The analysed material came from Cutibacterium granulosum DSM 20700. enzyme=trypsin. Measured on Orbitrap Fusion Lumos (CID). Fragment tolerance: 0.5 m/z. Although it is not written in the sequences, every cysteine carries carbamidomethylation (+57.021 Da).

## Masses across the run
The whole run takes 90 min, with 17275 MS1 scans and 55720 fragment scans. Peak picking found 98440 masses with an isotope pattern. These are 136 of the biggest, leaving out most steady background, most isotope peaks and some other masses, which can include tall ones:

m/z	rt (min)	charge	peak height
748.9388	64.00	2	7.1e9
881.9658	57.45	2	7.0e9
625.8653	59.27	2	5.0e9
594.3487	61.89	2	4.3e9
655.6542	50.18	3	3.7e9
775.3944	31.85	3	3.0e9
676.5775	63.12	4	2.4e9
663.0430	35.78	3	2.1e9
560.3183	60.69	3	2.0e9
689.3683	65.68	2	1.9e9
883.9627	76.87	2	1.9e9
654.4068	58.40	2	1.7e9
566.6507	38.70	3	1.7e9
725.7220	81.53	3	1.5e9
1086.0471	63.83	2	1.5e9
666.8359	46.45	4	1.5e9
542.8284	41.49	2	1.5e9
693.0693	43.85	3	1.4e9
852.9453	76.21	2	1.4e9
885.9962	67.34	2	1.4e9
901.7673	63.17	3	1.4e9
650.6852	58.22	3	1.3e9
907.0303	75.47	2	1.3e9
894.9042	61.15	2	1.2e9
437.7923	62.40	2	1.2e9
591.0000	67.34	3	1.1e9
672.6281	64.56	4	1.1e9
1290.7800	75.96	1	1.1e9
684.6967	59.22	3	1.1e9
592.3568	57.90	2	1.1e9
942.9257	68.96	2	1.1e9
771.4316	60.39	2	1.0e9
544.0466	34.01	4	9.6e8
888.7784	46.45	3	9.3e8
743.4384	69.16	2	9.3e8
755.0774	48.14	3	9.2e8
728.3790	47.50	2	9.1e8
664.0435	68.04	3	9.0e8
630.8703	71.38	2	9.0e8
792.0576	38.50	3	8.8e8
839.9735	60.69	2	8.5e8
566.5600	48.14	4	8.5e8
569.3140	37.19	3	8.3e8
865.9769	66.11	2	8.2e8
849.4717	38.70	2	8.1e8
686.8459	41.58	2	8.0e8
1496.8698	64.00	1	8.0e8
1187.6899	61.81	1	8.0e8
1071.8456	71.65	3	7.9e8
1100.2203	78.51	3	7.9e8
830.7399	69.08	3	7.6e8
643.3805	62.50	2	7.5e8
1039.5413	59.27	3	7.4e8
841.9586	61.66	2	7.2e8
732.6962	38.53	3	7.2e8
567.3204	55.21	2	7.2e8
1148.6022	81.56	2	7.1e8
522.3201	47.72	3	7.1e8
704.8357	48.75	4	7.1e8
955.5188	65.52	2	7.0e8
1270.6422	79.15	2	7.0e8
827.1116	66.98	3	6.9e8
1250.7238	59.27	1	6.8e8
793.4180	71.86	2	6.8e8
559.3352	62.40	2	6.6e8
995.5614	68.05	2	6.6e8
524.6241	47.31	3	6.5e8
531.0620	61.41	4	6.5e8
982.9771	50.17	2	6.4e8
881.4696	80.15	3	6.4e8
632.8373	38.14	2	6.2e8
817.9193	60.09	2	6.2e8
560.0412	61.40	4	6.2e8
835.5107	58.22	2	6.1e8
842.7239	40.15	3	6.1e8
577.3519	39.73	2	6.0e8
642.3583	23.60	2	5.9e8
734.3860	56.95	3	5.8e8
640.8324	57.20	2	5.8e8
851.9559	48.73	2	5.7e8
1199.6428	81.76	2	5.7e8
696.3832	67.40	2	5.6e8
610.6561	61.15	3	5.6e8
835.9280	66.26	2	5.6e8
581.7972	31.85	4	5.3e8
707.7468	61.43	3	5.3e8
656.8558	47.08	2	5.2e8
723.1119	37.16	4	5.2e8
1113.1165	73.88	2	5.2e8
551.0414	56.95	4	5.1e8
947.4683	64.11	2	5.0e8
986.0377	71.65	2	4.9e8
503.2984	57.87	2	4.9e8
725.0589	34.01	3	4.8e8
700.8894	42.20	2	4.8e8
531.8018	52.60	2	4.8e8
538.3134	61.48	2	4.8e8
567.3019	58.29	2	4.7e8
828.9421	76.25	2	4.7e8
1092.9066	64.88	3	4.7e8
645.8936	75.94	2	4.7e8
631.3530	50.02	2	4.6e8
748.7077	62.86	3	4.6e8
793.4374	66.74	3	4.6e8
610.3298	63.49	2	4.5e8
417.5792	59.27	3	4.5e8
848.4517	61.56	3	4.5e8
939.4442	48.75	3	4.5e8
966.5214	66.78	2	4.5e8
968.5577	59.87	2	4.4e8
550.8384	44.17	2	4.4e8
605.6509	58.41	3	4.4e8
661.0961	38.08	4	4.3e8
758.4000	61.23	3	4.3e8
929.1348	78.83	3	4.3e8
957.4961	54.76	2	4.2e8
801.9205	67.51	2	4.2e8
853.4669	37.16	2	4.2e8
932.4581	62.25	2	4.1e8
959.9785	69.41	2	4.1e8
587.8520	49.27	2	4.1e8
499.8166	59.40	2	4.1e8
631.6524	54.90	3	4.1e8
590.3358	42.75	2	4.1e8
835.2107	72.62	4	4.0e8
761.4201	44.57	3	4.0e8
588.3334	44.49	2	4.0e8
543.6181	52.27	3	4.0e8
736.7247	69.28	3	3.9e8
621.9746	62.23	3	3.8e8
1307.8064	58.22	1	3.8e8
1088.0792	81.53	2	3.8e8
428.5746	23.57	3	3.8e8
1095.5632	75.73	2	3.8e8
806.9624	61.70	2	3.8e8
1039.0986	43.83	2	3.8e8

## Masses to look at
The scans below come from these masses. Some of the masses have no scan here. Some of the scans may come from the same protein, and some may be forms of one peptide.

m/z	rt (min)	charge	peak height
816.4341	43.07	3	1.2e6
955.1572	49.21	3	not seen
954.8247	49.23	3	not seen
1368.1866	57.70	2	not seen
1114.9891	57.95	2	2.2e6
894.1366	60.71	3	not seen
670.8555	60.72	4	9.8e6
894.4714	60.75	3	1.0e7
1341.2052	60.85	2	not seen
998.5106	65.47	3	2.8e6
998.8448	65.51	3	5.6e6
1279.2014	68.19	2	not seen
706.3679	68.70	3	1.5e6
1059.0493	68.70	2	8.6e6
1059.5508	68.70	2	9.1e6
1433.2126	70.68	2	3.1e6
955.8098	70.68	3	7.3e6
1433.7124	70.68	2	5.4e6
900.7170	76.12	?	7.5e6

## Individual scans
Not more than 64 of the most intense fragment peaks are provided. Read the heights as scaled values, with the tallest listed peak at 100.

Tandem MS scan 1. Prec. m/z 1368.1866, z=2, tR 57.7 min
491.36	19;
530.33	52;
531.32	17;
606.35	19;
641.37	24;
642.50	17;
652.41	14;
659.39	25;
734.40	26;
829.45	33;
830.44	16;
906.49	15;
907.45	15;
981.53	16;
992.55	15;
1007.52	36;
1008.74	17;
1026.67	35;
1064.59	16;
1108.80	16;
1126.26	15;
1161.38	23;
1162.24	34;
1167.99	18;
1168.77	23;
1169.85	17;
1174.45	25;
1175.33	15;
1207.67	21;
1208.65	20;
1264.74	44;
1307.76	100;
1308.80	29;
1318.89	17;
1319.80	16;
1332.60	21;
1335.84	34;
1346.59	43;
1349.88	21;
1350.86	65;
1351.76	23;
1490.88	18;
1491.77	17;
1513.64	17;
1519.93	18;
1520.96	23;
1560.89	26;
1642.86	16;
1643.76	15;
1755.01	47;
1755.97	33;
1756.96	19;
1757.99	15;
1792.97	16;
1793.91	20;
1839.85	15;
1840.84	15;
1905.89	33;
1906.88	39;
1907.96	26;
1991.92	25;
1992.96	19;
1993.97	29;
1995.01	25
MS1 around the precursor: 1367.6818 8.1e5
Proposed peptides:
1) AGIEVTVASNSGEAIQTVTGDKDWASK at M+1 [fairly high]
Protein: Glutamine amidotransferase (L860_00090, A0A9X5R1E0)
Matched peaks:
491.36 y4
606.35 y5
734.40 y6
906.49 y8
1007.52 y9
1207.67 y11
1335.84 y12
1519.93 y14
1792.97 y17
1906.88 y18
1993.97 y19
652.41 b7-H2O
1208.65 y11 M+1
1793.91 y17 M+1
1907.96 y18 M+1
1995.01 y19 M+1

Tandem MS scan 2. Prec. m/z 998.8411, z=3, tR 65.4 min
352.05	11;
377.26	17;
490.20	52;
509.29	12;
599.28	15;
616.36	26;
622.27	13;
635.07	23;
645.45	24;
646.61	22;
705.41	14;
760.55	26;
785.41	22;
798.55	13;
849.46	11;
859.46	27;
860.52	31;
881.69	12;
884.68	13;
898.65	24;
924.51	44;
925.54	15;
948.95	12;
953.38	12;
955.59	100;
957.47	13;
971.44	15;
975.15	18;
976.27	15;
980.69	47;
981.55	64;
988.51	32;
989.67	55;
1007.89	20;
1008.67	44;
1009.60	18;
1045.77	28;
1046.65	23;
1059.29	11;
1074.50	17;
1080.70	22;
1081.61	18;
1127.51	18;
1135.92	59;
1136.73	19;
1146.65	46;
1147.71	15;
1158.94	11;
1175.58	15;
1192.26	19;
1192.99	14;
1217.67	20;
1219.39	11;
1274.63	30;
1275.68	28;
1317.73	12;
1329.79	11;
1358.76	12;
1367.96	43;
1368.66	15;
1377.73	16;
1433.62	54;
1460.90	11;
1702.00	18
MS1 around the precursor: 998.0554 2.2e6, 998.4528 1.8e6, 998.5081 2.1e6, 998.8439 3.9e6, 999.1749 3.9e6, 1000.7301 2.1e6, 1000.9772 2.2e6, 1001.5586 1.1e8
Proposed peptides:
1) KMTSYISLRPDLENAGATWVDEELVR at M+1 [low]
2) KMTSYISLRPDLEN[Deamidated]AGATWVDEELVR [very low]
The 1 Da shift has two readings: isotope or deamidation.
Protein: Glutamine amidotransferase (L860_00090, A0A9X5R1E0)
Matched peaks, assuming the first:
645.45 y5
760.55 y6
859.46 y7
1045.77 y8
1146.65 y9
1217.67 y10
1274.63 y11
1702.00 y15
957.47 y17²⁺
1135.92 y20²⁺
1192.26 y21²⁺
1367.96 y24²⁺
1433.62 y25²⁺
1080.70 b9
860.52 b15²⁺
975.15 b18²⁺
1175.58 b21²⁺
1059.29 b19-H2O²⁺
924.51 b8 or b17²⁺
1046.65 y8 M+1
1081.61 b9 M+1
1147.71 y9 M+1
1275.68 y11 M+1

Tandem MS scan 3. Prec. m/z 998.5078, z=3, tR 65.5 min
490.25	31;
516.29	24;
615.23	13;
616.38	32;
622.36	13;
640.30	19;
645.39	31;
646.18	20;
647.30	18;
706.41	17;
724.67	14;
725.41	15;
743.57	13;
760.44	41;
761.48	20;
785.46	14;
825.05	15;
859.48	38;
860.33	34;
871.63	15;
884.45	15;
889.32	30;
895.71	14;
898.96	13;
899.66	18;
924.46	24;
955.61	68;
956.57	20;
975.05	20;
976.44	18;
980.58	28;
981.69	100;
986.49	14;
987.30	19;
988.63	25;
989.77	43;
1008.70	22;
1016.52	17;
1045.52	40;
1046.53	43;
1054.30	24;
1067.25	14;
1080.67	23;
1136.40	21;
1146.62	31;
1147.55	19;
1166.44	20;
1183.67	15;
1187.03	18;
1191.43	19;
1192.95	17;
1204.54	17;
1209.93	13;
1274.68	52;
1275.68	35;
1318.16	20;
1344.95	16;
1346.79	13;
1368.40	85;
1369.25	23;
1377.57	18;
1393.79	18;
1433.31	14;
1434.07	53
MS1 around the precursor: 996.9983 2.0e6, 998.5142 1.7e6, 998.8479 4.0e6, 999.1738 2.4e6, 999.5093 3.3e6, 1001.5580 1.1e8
Proposed peptides:
1) KMTSYISLRPDLENAGATWVDEELVR [high]
Protein: Glutamine amidotransferase (L860_00090, A0A9X5R1E0)
Matched peaks:
516.29 y4
645.39 y5
760.44 y6
859.48 y7
1045.52 y8
1146.62 y9
1274.68 y11
1433.31 y25²⁺
1080.67 b9
825.05 b14²⁺
889.32 b16²⁺
975.05 b18²⁺
706.41 b6-H2O
924.46 b8 or b17²⁺
761.48 y6 M+1
1147.55 y9 M+1
1275.68 y11 M+1

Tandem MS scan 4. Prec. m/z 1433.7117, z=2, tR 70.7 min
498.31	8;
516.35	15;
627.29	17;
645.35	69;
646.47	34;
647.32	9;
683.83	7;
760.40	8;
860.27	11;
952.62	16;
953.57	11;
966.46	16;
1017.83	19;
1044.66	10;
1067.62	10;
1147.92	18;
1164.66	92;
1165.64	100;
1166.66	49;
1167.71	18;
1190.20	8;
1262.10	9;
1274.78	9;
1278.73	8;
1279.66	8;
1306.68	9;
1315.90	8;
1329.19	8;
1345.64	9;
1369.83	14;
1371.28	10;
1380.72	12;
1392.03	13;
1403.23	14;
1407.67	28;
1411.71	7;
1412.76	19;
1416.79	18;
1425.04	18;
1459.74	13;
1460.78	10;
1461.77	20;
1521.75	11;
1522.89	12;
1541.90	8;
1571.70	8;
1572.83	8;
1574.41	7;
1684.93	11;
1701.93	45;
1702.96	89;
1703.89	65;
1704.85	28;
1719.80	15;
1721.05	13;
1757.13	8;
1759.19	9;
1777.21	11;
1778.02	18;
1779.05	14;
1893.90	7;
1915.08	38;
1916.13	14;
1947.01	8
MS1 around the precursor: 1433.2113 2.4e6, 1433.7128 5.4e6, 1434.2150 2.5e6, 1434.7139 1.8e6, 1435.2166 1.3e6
Proposed peptides:
1) MTSYISLRPDLENAGATWVDEELVR at M+1 [medium]
2) MTSYISLRPDLEN[Deamidated]AGATWVDEELVR [very low]
The 1 Da shift has two readings: isotope or deamidation.
Protein: Glutamine amidotransferase (L860_00090, A0A9X5R1E0)
Matched peaks, assuming the first:
516.35 y4
645.35 y5
760.40 y6
1274.78 y11
1345.64 y12
1459.74 y13
1701.93 y15
952.62 b8
1164.66 b10
1719.80 b16
498.31 y4-H2O
1571.70 y14-NH3
1684.93 y15-NH3
1702.96 b16-NH3
646.47 y5 M+1
953.57 b8 M+1
1460.78 y13 M+1
1572.83 y14-NH3 M+1
1703.89 b16-NH3 M+1

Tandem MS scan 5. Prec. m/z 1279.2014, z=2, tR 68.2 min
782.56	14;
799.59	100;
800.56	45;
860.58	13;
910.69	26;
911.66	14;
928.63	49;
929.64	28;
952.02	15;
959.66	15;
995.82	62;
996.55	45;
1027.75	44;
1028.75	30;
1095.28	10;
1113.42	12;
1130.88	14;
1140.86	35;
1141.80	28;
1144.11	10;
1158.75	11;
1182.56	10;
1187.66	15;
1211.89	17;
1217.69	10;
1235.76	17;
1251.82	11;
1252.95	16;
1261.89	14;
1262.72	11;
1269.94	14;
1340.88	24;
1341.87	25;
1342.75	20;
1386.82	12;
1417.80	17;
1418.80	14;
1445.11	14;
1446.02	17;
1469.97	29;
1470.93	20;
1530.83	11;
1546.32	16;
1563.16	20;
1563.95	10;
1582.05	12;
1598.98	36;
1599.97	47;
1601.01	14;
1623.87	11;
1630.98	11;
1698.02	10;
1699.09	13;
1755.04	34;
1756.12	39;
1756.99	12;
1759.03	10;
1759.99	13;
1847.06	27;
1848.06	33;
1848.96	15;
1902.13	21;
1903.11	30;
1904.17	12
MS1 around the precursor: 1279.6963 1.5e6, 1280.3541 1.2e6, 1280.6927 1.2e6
Proposed peptides:
1) ALIAATDFGVEEAEIVEPINSLKK [fairly high]
Protein: Glutamine amidotransferase (L860_00090, A0A9X5R1E0)
Matched peaks:
799.59 y7
928.63 y8
1027.75 y9
1140.86 y10
1269.94 y11
1340.88 y12
1469.97 y13
1598.98 y14
1698.02 y15
1755.04 y16
1902.13 y17
1095.28 y20²⁺
1130.88 y21²⁺
860.58 b9
959.66 b10
1217.69 b12
1417.80 b14
1530.83 b15
1759.03 b17
782.56 y7-NH3
1251.82 y11-H2O
800.56 y7 M+1
929.64 y8 M+1
1028.75 y9 M+1
1141.80 y10 M+1
1341.87 y12 M+1
1418.80 b14 M+1
1470.93 y13 M+1
1699.09 y15 M+1
1756.12 y16 M+1
1759.99 b17 M+1
1903.11 y17 M+1

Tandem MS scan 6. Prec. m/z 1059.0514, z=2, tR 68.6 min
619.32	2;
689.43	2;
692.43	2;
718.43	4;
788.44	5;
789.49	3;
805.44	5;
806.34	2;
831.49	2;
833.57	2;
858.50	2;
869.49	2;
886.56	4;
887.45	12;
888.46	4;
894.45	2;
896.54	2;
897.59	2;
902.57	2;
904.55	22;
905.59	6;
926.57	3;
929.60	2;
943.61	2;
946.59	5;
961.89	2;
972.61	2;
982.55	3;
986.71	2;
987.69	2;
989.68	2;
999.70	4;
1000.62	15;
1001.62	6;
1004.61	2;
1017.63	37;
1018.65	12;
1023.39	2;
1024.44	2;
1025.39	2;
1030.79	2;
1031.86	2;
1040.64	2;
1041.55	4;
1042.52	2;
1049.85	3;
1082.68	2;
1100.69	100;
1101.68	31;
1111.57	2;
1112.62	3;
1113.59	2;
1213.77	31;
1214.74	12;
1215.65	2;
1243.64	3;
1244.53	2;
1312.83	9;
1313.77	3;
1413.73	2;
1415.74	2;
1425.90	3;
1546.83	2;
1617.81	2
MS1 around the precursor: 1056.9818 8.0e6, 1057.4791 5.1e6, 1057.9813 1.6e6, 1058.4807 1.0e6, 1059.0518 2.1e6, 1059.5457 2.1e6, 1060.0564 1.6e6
Proposed peptides:
1) ADNYDLLVIPGGTVNADTLR [fairly high]
Protein: Glutamine amidotransferase (L860_00090, A0A9X5R1E0)
Matched peaks:
689.43 y6
946.59 y9
1100.69 y11
1213.77 y12
1312.83 y13
1425.90 y14
805.44 b7
904.55 b8
1017.63 b9
886.56 b8-H2O
887.45 b8-NH3
999.70 b9-H2O
1000.62 b9-NH3
989.68 a9
806.34 b7 M+1
888.46 b8-NH3 M+1
905.59 b8 M+1
1001.62 b9-NH3 M+1
1018.65 b9 M+1
1101.68 y11 M+1
1214.74 y12 M+1
1313.77 y13 M+1

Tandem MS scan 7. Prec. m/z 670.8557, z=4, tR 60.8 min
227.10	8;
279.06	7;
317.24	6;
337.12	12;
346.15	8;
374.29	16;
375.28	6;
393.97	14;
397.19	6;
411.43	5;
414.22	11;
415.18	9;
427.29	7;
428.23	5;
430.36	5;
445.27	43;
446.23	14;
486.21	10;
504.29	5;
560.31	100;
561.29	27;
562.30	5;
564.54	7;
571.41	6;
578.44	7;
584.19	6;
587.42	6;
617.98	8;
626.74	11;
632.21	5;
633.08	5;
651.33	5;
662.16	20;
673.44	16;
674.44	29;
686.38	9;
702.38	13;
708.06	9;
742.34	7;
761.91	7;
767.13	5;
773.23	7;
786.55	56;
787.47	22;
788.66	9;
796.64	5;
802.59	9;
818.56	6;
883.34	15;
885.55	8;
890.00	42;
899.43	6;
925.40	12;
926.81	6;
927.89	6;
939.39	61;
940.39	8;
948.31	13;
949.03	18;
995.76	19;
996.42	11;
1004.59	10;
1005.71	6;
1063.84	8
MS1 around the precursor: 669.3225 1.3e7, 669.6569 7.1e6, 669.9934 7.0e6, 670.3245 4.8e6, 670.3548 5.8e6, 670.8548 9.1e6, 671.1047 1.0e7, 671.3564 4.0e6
Proposed peptides:
1) EFSSAGKPLGAICHGPWVLIDAGVAK [high]
Protein: Glutamine amidotransferase (L860_00090, A0A9X5R1E0)
Matched peaks:
317.24 y3
374.29 y4
445.27 y5
560.31 y6
673.44 y7
786.55 y8
885.55 y9
761.91 y14²⁺
818.56 y15²⁺
939.39 y18²⁺
486.21 b14³⁺
948.31 b18²⁺
1004.59 b19²⁺
708.06 b20³⁺
427.29 y5-H2O
346.15 b3-H2O
504.29 b5-H2O
899.43 b9-H2O
995.76 b19-H2O²⁺
393.97 y8²⁺ or b8-H2O²⁺
446.23 y5 M+1
787.47 y8 M+1

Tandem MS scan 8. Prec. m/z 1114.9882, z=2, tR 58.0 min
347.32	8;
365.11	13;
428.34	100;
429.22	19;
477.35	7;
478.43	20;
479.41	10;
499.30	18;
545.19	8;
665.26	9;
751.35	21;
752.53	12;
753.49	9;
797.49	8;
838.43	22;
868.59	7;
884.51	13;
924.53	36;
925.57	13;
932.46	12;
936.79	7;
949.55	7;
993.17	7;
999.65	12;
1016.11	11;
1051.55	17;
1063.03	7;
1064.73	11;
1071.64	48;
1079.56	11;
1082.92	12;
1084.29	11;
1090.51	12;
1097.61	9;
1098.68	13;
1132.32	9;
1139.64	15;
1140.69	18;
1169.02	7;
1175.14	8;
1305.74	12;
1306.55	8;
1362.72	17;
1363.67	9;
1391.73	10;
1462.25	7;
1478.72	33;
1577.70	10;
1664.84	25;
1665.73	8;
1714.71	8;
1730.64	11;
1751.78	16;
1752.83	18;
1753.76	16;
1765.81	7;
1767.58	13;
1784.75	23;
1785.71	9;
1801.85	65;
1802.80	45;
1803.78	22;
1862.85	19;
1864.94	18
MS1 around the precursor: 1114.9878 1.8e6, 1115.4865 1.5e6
Proposed peptides: unidentified

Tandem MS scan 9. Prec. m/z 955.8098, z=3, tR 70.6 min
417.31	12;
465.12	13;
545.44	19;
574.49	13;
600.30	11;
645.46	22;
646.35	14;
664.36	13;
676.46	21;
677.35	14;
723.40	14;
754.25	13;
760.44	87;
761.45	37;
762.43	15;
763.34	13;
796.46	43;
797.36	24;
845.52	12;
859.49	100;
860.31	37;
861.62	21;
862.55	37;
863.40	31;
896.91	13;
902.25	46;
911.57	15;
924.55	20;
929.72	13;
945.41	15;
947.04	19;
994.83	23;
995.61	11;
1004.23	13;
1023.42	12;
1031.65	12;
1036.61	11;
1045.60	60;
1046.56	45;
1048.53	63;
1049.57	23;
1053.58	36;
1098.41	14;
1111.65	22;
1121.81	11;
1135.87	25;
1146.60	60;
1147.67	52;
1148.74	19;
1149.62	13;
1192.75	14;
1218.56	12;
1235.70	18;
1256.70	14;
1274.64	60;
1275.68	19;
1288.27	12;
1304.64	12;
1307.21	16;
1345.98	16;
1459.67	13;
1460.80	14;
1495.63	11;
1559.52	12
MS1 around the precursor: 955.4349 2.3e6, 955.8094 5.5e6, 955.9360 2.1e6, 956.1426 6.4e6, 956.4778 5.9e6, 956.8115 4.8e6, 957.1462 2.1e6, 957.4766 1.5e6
Compared with scan 3, this peptide measures about 128.09 Da lighter. Recurring here: that scan's y5, y6, y7, y8, y9 and y11.
Proposed peptides:
1) MTSYISLRPDLENAGATWVDEELVR [fairly high]
Protein: Glutamine amidotransferase (L860_00090, A0A9X5R1E0)
Matched peaks:
645.46 y5
760.44 y6
859.49 y7
1045.60 y8
1146.60 y9
1274.64 y11
1459.67 y13
1135.87 y20²⁺
1004.23 b18²⁺
1053.58 b19²⁺
1256.70 y11-H2O
1031.65 b9-H2O
924.55 a8
796.46 b7 or b14²⁺
761.45 y6 M+1
860.31 y7 M+1
1046.56 y8 M+1
1147.67 y9 M+1
1275.68 y11 M+1
1460.80 y13 M+1

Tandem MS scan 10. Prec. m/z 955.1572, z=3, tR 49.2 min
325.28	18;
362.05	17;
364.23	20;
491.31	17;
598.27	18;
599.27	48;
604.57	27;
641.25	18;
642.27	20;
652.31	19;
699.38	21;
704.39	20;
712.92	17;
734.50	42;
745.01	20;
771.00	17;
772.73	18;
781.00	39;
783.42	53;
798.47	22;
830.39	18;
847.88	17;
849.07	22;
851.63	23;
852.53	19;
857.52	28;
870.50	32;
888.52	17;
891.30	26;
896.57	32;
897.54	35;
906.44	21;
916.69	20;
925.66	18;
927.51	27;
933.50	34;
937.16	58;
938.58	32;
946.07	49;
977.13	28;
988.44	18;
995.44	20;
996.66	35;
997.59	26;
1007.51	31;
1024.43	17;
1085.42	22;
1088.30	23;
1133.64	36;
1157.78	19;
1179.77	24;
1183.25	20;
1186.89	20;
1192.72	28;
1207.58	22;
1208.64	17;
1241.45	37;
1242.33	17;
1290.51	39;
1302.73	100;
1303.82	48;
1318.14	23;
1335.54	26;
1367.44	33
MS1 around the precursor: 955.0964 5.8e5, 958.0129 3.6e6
Proposed peptides:
1) KAGIEVTVASNSGEAIQTVTGDKDWASK at M+1 [fairly high]
2) KAGIEVTVASN[Deamidated]SGEAIQTVTGDKDWASK [very low]
The 1 Da shift has two readings: isotope or deamidation.
Protein: Glutamine amidotransferase (L860_00090, A0A9X5R1E0)
Matched peaks, assuming the first:
491.31 y4
734.50 y6
906.44 y8
1007.51 y9
1207.58 y11
604.57 y11²⁺
1335.54 y12
1367.44 y27²⁺
598.27 b6
699.38 b7
798.47 b8
1157.78 b12
1186.89 b24²⁺
938.58 b10-H2O
1208.64 y11 M+1

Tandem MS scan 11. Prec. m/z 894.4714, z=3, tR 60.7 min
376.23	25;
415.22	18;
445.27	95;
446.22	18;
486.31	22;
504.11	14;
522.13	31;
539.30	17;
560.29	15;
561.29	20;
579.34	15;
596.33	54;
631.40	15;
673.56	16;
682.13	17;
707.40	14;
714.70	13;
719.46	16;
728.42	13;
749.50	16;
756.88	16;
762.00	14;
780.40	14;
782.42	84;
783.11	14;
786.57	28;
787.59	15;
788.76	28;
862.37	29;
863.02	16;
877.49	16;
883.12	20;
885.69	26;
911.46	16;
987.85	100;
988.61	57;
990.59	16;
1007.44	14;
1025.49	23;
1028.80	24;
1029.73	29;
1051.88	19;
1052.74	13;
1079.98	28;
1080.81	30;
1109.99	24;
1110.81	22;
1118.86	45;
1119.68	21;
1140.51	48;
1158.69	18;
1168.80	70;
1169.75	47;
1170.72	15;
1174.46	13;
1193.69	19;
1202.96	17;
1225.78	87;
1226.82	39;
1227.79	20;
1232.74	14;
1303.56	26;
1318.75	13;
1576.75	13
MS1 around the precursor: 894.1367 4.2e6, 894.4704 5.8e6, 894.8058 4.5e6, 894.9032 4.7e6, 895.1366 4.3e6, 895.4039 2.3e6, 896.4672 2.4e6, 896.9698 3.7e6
Proposed peptides:
1) EFSSAGKPLGAICHGPWVLIDAGVAK at M+1 [high]
Protein: Glutamine amidotransferase (L860_00090, A0A9X5R1E0)
Matched peaks:
445.27 y5
560.29 y6
673.56 y7
786.57 y8
885.69 y9
1168.80 y11
1225.78 y12
682.13 y13²⁺
762.00 y14²⁺
987.85 y19²⁺
1051.88 y20²⁺
1202.96 y24²⁺
522.13 b5
579.34 b6
707.40 b7
1158.69 b12
1318.75 b13
728.42 b14²⁺
486.31 b14³⁺
756.88 b15²⁺
1118.86 b21²⁺
561.29 b6-H2O
719.46 b14-H2O²⁺
446.22 y5 M+1
787.59 y8 M+1
1169.75 y11 M+1
1226.82 y12 M+1

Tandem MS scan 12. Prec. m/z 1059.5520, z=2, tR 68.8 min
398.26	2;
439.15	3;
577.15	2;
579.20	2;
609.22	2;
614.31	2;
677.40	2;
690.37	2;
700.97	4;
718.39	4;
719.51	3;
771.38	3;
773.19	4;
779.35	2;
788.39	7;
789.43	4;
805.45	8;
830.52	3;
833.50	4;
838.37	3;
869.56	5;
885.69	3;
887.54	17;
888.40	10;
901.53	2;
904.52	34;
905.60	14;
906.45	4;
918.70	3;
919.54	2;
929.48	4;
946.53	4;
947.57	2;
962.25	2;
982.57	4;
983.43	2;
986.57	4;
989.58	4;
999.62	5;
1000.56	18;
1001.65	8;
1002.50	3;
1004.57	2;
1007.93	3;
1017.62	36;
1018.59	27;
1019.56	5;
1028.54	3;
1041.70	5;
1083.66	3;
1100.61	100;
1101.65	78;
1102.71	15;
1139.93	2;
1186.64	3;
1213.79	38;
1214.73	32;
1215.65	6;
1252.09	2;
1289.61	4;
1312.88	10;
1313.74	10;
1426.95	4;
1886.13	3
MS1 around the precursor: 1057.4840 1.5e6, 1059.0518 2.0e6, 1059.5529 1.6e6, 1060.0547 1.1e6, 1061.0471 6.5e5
Compared with scan 6, this peptide measures about 1.00 Da heavier. Shared peaks include scan 6's b7, b8 and b9.
Proposed peptides:
1) ADNYDLLVIPGGTVN[Deamidated]ADTLR [fairly high]
2) ADNYDLLVIPGGTVNADTLR at M+1 [very low]
The 1 Da shift has two readings: isotope or deamidation.
Protein: Glutamine amidotransferase (L860_00090, A0A9X5R1E0)
Matched peaks, assuming the first:
690.37 y6
947.57 y9
1004.57 y10
1101.65 y11
1214.73 y12
1313.74 y13
1426.95 y14
579.20 b5
805.45 b7
904.52 b8
1017.62 b9
771.38 y7-H2O
929.48 y9-H2O
986.57 y10-H2O
1083.66 y11-H2O
788.39 b7-NH3
887.54 b8-NH3
999.62 b9-H2O
1000.56 b9-NH3
989.58 a9
888.40 b8-NH3 M+1
905.60 b8 M+1
1001.65 b9-NH3 M+1
1018.59 b9 M+1
1102.71 y11 M+1
1215.65 y12 M+1

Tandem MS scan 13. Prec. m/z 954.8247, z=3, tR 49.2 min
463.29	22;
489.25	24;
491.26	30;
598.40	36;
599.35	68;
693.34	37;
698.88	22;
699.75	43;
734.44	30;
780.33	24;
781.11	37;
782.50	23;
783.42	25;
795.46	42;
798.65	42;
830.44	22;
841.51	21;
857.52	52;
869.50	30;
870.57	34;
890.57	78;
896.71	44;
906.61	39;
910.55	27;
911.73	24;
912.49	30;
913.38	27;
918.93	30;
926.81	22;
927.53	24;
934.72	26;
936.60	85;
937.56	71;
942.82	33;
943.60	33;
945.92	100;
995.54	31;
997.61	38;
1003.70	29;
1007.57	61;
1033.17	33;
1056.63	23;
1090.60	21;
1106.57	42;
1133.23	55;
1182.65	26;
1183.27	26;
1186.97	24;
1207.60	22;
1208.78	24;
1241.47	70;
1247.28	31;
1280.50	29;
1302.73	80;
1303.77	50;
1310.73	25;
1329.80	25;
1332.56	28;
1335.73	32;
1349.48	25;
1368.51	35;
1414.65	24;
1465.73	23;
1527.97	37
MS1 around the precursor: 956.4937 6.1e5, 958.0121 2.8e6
Proposed peptides:
1) KAGIEVTVASNSGEAIQTVTGDKDWASK [high]
Protein: Glutamine amidotransferase (L860_00090, A0A9X5R1E0)
Matched peaks:
491.26 y4
734.44 y6
906.61 y8
1007.57 y9
1106.57 y10
1207.60 y11
1335.73 y12
997.61 y19²⁺
1033.17 y20²⁺
1133.23 y22²⁺
1182.65 y23²⁺
1247.28 y24²⁺
1332.56 y26²⁺
912.49 y27³⁺
598.40 b6
798.65 b8
1527.97 b16
1186.97 b24²⁺

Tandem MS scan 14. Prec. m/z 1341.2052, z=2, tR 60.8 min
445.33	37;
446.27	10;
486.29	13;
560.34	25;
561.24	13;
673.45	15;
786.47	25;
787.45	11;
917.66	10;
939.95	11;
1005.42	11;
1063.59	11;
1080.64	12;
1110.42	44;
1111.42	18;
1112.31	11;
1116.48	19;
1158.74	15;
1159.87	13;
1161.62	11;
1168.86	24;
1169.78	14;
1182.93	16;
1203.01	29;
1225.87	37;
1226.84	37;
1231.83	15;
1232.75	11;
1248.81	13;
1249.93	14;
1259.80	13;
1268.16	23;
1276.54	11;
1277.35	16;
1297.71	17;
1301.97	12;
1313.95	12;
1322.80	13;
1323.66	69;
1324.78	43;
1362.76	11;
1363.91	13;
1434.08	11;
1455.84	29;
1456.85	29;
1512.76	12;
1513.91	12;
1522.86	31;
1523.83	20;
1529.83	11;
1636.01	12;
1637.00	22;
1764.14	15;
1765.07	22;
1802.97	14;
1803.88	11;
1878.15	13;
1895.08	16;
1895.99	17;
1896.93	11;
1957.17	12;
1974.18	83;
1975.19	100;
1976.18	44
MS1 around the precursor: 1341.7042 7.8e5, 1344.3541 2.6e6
Proposed peptides:
1) EFSSAGKPLGAICHGPWVLIDAGVAK at M+1 [high]
Protein: Glutamine amidotransferase (L860_00090, A0A9X5R1E0)
Matched peaks:
445.33 y5
560.34 y6
673.45 y7
1168.86 y11
1225.87 y12
1362.76 y13
1522.86 y14
1636.01 y15
1764.14 y17
1974.18 y19
1203.01 y24²⁺
1276.54 y25²⁺
917.66 b9
1158.74 b12
1455.84 b14
1512.76 b15
1895.08 b18
786.47 b8-H2O or y8
446.27 y5 M+1
1159.87 b12 M+1
1169.78 y11 M+1
1456.85 b14 M+1
1513.91 b15 M+1
1523.83 y14 M+1
1895.99 b18 M+1
1975.19 y19 M+1

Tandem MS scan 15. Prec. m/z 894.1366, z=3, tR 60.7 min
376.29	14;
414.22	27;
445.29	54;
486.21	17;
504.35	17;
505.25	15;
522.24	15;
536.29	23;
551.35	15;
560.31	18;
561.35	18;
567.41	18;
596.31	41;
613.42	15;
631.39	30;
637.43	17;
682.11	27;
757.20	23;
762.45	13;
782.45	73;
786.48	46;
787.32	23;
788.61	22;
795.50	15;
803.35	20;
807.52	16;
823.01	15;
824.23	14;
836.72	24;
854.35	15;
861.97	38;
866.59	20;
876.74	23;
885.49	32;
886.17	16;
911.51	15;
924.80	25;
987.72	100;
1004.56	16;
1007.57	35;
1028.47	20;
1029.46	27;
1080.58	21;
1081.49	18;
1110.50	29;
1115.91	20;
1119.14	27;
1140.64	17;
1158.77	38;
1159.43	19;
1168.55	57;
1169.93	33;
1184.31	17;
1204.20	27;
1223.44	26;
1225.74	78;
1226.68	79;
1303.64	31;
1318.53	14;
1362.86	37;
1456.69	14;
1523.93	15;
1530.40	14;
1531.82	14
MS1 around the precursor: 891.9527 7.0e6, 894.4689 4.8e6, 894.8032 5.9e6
Same neutral mass as scan 7, at another charge and at about the same time. Shared peaks include scan 7's b14³⁺, b19²⁺, y5, y6, y8 and y9.
Proposed peptides:
1) EFSSAGKPLGAICHGPWVLIDAGVAK [high]
Protein: Glutamine amidotransferase (L860_00090, A0A9X5R1E0)
Matched peaks:
445.29 y5
560.31 y6
786.48 y8
885.49 y9
536.29 y10²⁺
1168.55 y11
1225.74 y12
613.42 y12²⁺
1362.86 y13
682.11 y13²⁺
854.35 y16²⁺
987.72 y19²⁺
1080.58 y21²⁺
1115.91 y22²⁺
1159.43 y23²⁺
522.24 b5
1158.77 b12
1318.53 b13
486.21 b14³⁺
757.20 b15²⁺
1004.56 b19²⁺
1028.47 b11-NH3
1140.64 b12-H2O
787.32 y8 M+1

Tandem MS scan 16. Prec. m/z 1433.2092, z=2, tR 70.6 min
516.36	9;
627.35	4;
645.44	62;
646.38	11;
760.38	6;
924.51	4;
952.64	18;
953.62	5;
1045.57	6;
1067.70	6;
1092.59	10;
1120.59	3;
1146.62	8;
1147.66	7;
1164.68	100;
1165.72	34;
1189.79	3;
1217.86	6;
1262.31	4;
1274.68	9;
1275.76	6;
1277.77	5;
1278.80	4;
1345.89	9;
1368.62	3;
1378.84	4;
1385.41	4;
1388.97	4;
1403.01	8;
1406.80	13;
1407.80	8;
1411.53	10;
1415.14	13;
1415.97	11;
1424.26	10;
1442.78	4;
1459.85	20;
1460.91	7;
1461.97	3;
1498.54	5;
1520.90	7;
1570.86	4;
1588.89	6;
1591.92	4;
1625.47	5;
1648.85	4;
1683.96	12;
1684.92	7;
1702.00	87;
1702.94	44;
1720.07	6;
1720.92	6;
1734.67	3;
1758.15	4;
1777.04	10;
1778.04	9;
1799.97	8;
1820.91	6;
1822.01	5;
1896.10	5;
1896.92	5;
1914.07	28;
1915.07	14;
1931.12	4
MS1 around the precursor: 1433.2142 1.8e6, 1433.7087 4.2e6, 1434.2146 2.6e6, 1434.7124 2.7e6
The same neutral mass as scan 9, at another charge and at about the same time. The peaks in common include scan 9's y5, y6, y8, y11 and y13.
Proposed peptides:
1) MTSYISLRPDLENAGATWVDEELVR [high]
Protein: Glutamine amidotransferase (L860_00090, A0A9X5R1E0)
Matched peaks:
516.36 y4
645.44 y5
760.38 y6
1045.57 y8
1217.86 y10
1274.68 y11
1345.89 y12
1459.85 y13
1588.89 y14
1702.00 y15
1914.07 y17
952.64 b8
1164.68 b10
1277.77 b11
1406.80 b12
1520.90 b13
1591.92 b14
1648.85 b15
1720.07 b16
1820.91 b17
627.35 y5-H2O
1442.78 y13-NH3
1570.86 y14-H2O
1683.96 y15-H2O
1799.97 y16-NH3
1896.10 y17-H2O
924.51 a8
1378.84 a12
1424.26 prec-H2O²⁺
646.38 y5 M+1
953.62 b8 M+1
1165.72 b10 M+1
1275.76 y11 M+1
1278.80 b11 M+1
1407.80 b12 M+1
1460.91 y13 M+1
1702.94 y15 M+1
1720.92 b16 M+1
1822.01 b17 M+1
1915.07 y17 M+1

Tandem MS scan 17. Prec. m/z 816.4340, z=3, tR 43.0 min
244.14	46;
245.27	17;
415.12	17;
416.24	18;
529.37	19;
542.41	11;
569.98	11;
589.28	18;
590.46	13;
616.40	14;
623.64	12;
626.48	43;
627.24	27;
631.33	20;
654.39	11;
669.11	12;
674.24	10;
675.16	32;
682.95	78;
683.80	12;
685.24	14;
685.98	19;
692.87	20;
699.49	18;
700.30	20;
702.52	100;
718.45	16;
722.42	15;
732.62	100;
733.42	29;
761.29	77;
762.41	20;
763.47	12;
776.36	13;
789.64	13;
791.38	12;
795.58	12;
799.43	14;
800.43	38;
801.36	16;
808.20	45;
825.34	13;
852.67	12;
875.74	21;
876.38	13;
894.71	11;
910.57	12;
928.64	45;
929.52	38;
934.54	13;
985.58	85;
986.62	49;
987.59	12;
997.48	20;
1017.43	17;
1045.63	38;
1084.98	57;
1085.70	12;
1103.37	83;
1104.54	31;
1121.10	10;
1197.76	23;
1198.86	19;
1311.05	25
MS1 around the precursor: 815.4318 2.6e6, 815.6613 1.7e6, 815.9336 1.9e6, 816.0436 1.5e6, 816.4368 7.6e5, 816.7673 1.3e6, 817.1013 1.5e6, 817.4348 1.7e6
Proposed peptides: unassigned

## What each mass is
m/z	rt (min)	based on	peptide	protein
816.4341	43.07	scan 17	not assigned	-
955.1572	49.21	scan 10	KAGIEVTVASNSGEAIQTVTGDKDWASK at M+1	Glutamine amidotransferase (A0A9X5R1E0)
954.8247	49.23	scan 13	KAGIEVTVASNSGEAIQTVTGDKDWASK	Glutamine amidotransferase (A0A9X5R1E0)
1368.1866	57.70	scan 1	AGIEVTVASNSGEAIQTVTGDKDWASK at M+1	Glutamine amidotransferase (A0A9X5R1E0)
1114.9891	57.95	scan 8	not assigned	-
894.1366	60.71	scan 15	EFSSAGKPLGAICHGPWVLIDAGVAK	Glutamine amidotransferase (A0A9X5R1E0)
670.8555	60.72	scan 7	EFSSAGKPLGAICHGPWVLIDAGVAK	Glutamine amidotransferase (A0A9X5R1E0)
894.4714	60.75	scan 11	EFSSAGKPLGAICHGPWVLIDAGVAK at M+1	Glutamine amidotransferase (A0A9X5R1E0)
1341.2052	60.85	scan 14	EFSSAGKPLGAICHGPWVLIDAGVAK at M+1	Glutamine amidotransferase (A0A9X5R1E0)
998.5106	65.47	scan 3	KMTSYISLRPDLENAGATWVDEELVR	Glutamine amidotransferase (A0A9X5R1E0)
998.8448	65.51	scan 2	KMTSYISLRPDLENAGATWVDEELVR at M+1 (uncertain)	Glutamine amidotransferase (A0A9X5R1E0)
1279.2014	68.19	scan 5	ALIAATDFGVEEAEIVEPINSLKK	Glutamine amidotransferase (A0A9X5R1E0)
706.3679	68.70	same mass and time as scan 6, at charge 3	ADNYDLLVIPGGTVNADTLR	Glutamine amidotransferase (A0A9X5R1E0)
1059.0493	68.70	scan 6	ADNYDLLVIPGGTVNADTLR	Glutamine amidotransferase (A0A9X5R1E0)
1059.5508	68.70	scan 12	ADNYDLLVIPGGTVN[Deamidated]ADTLR	Glutamine amidotransferase (A0A9X5R1E0)
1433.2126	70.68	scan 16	MTSYISLRPDLENAGATWVDEELVR	Glutamine amidotransferase (A0A9X5R1E0)
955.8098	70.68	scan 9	MTSYISLRPDLENAGATWVDEELVR	Glutamine amidotransferase (A0A9X5R1E0)
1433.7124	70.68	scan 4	MTSYISLRPDLENAGATWVDEELVR at M+1 (uncertain)	Glutamine amidotransferase (A0A9X5R1E0)
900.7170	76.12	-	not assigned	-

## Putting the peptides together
- Scans 1, 2, 3, 4, 5, 6, 7, 9, 10, 11, 12, 13, 14, 15 and 16: 7 peptides of Glutamine amidotransferase (L860_00090, A0A9X5R1E0). These scans cover residues 5-55, 67-86, 97-122 and 125-150 of its 179 residues.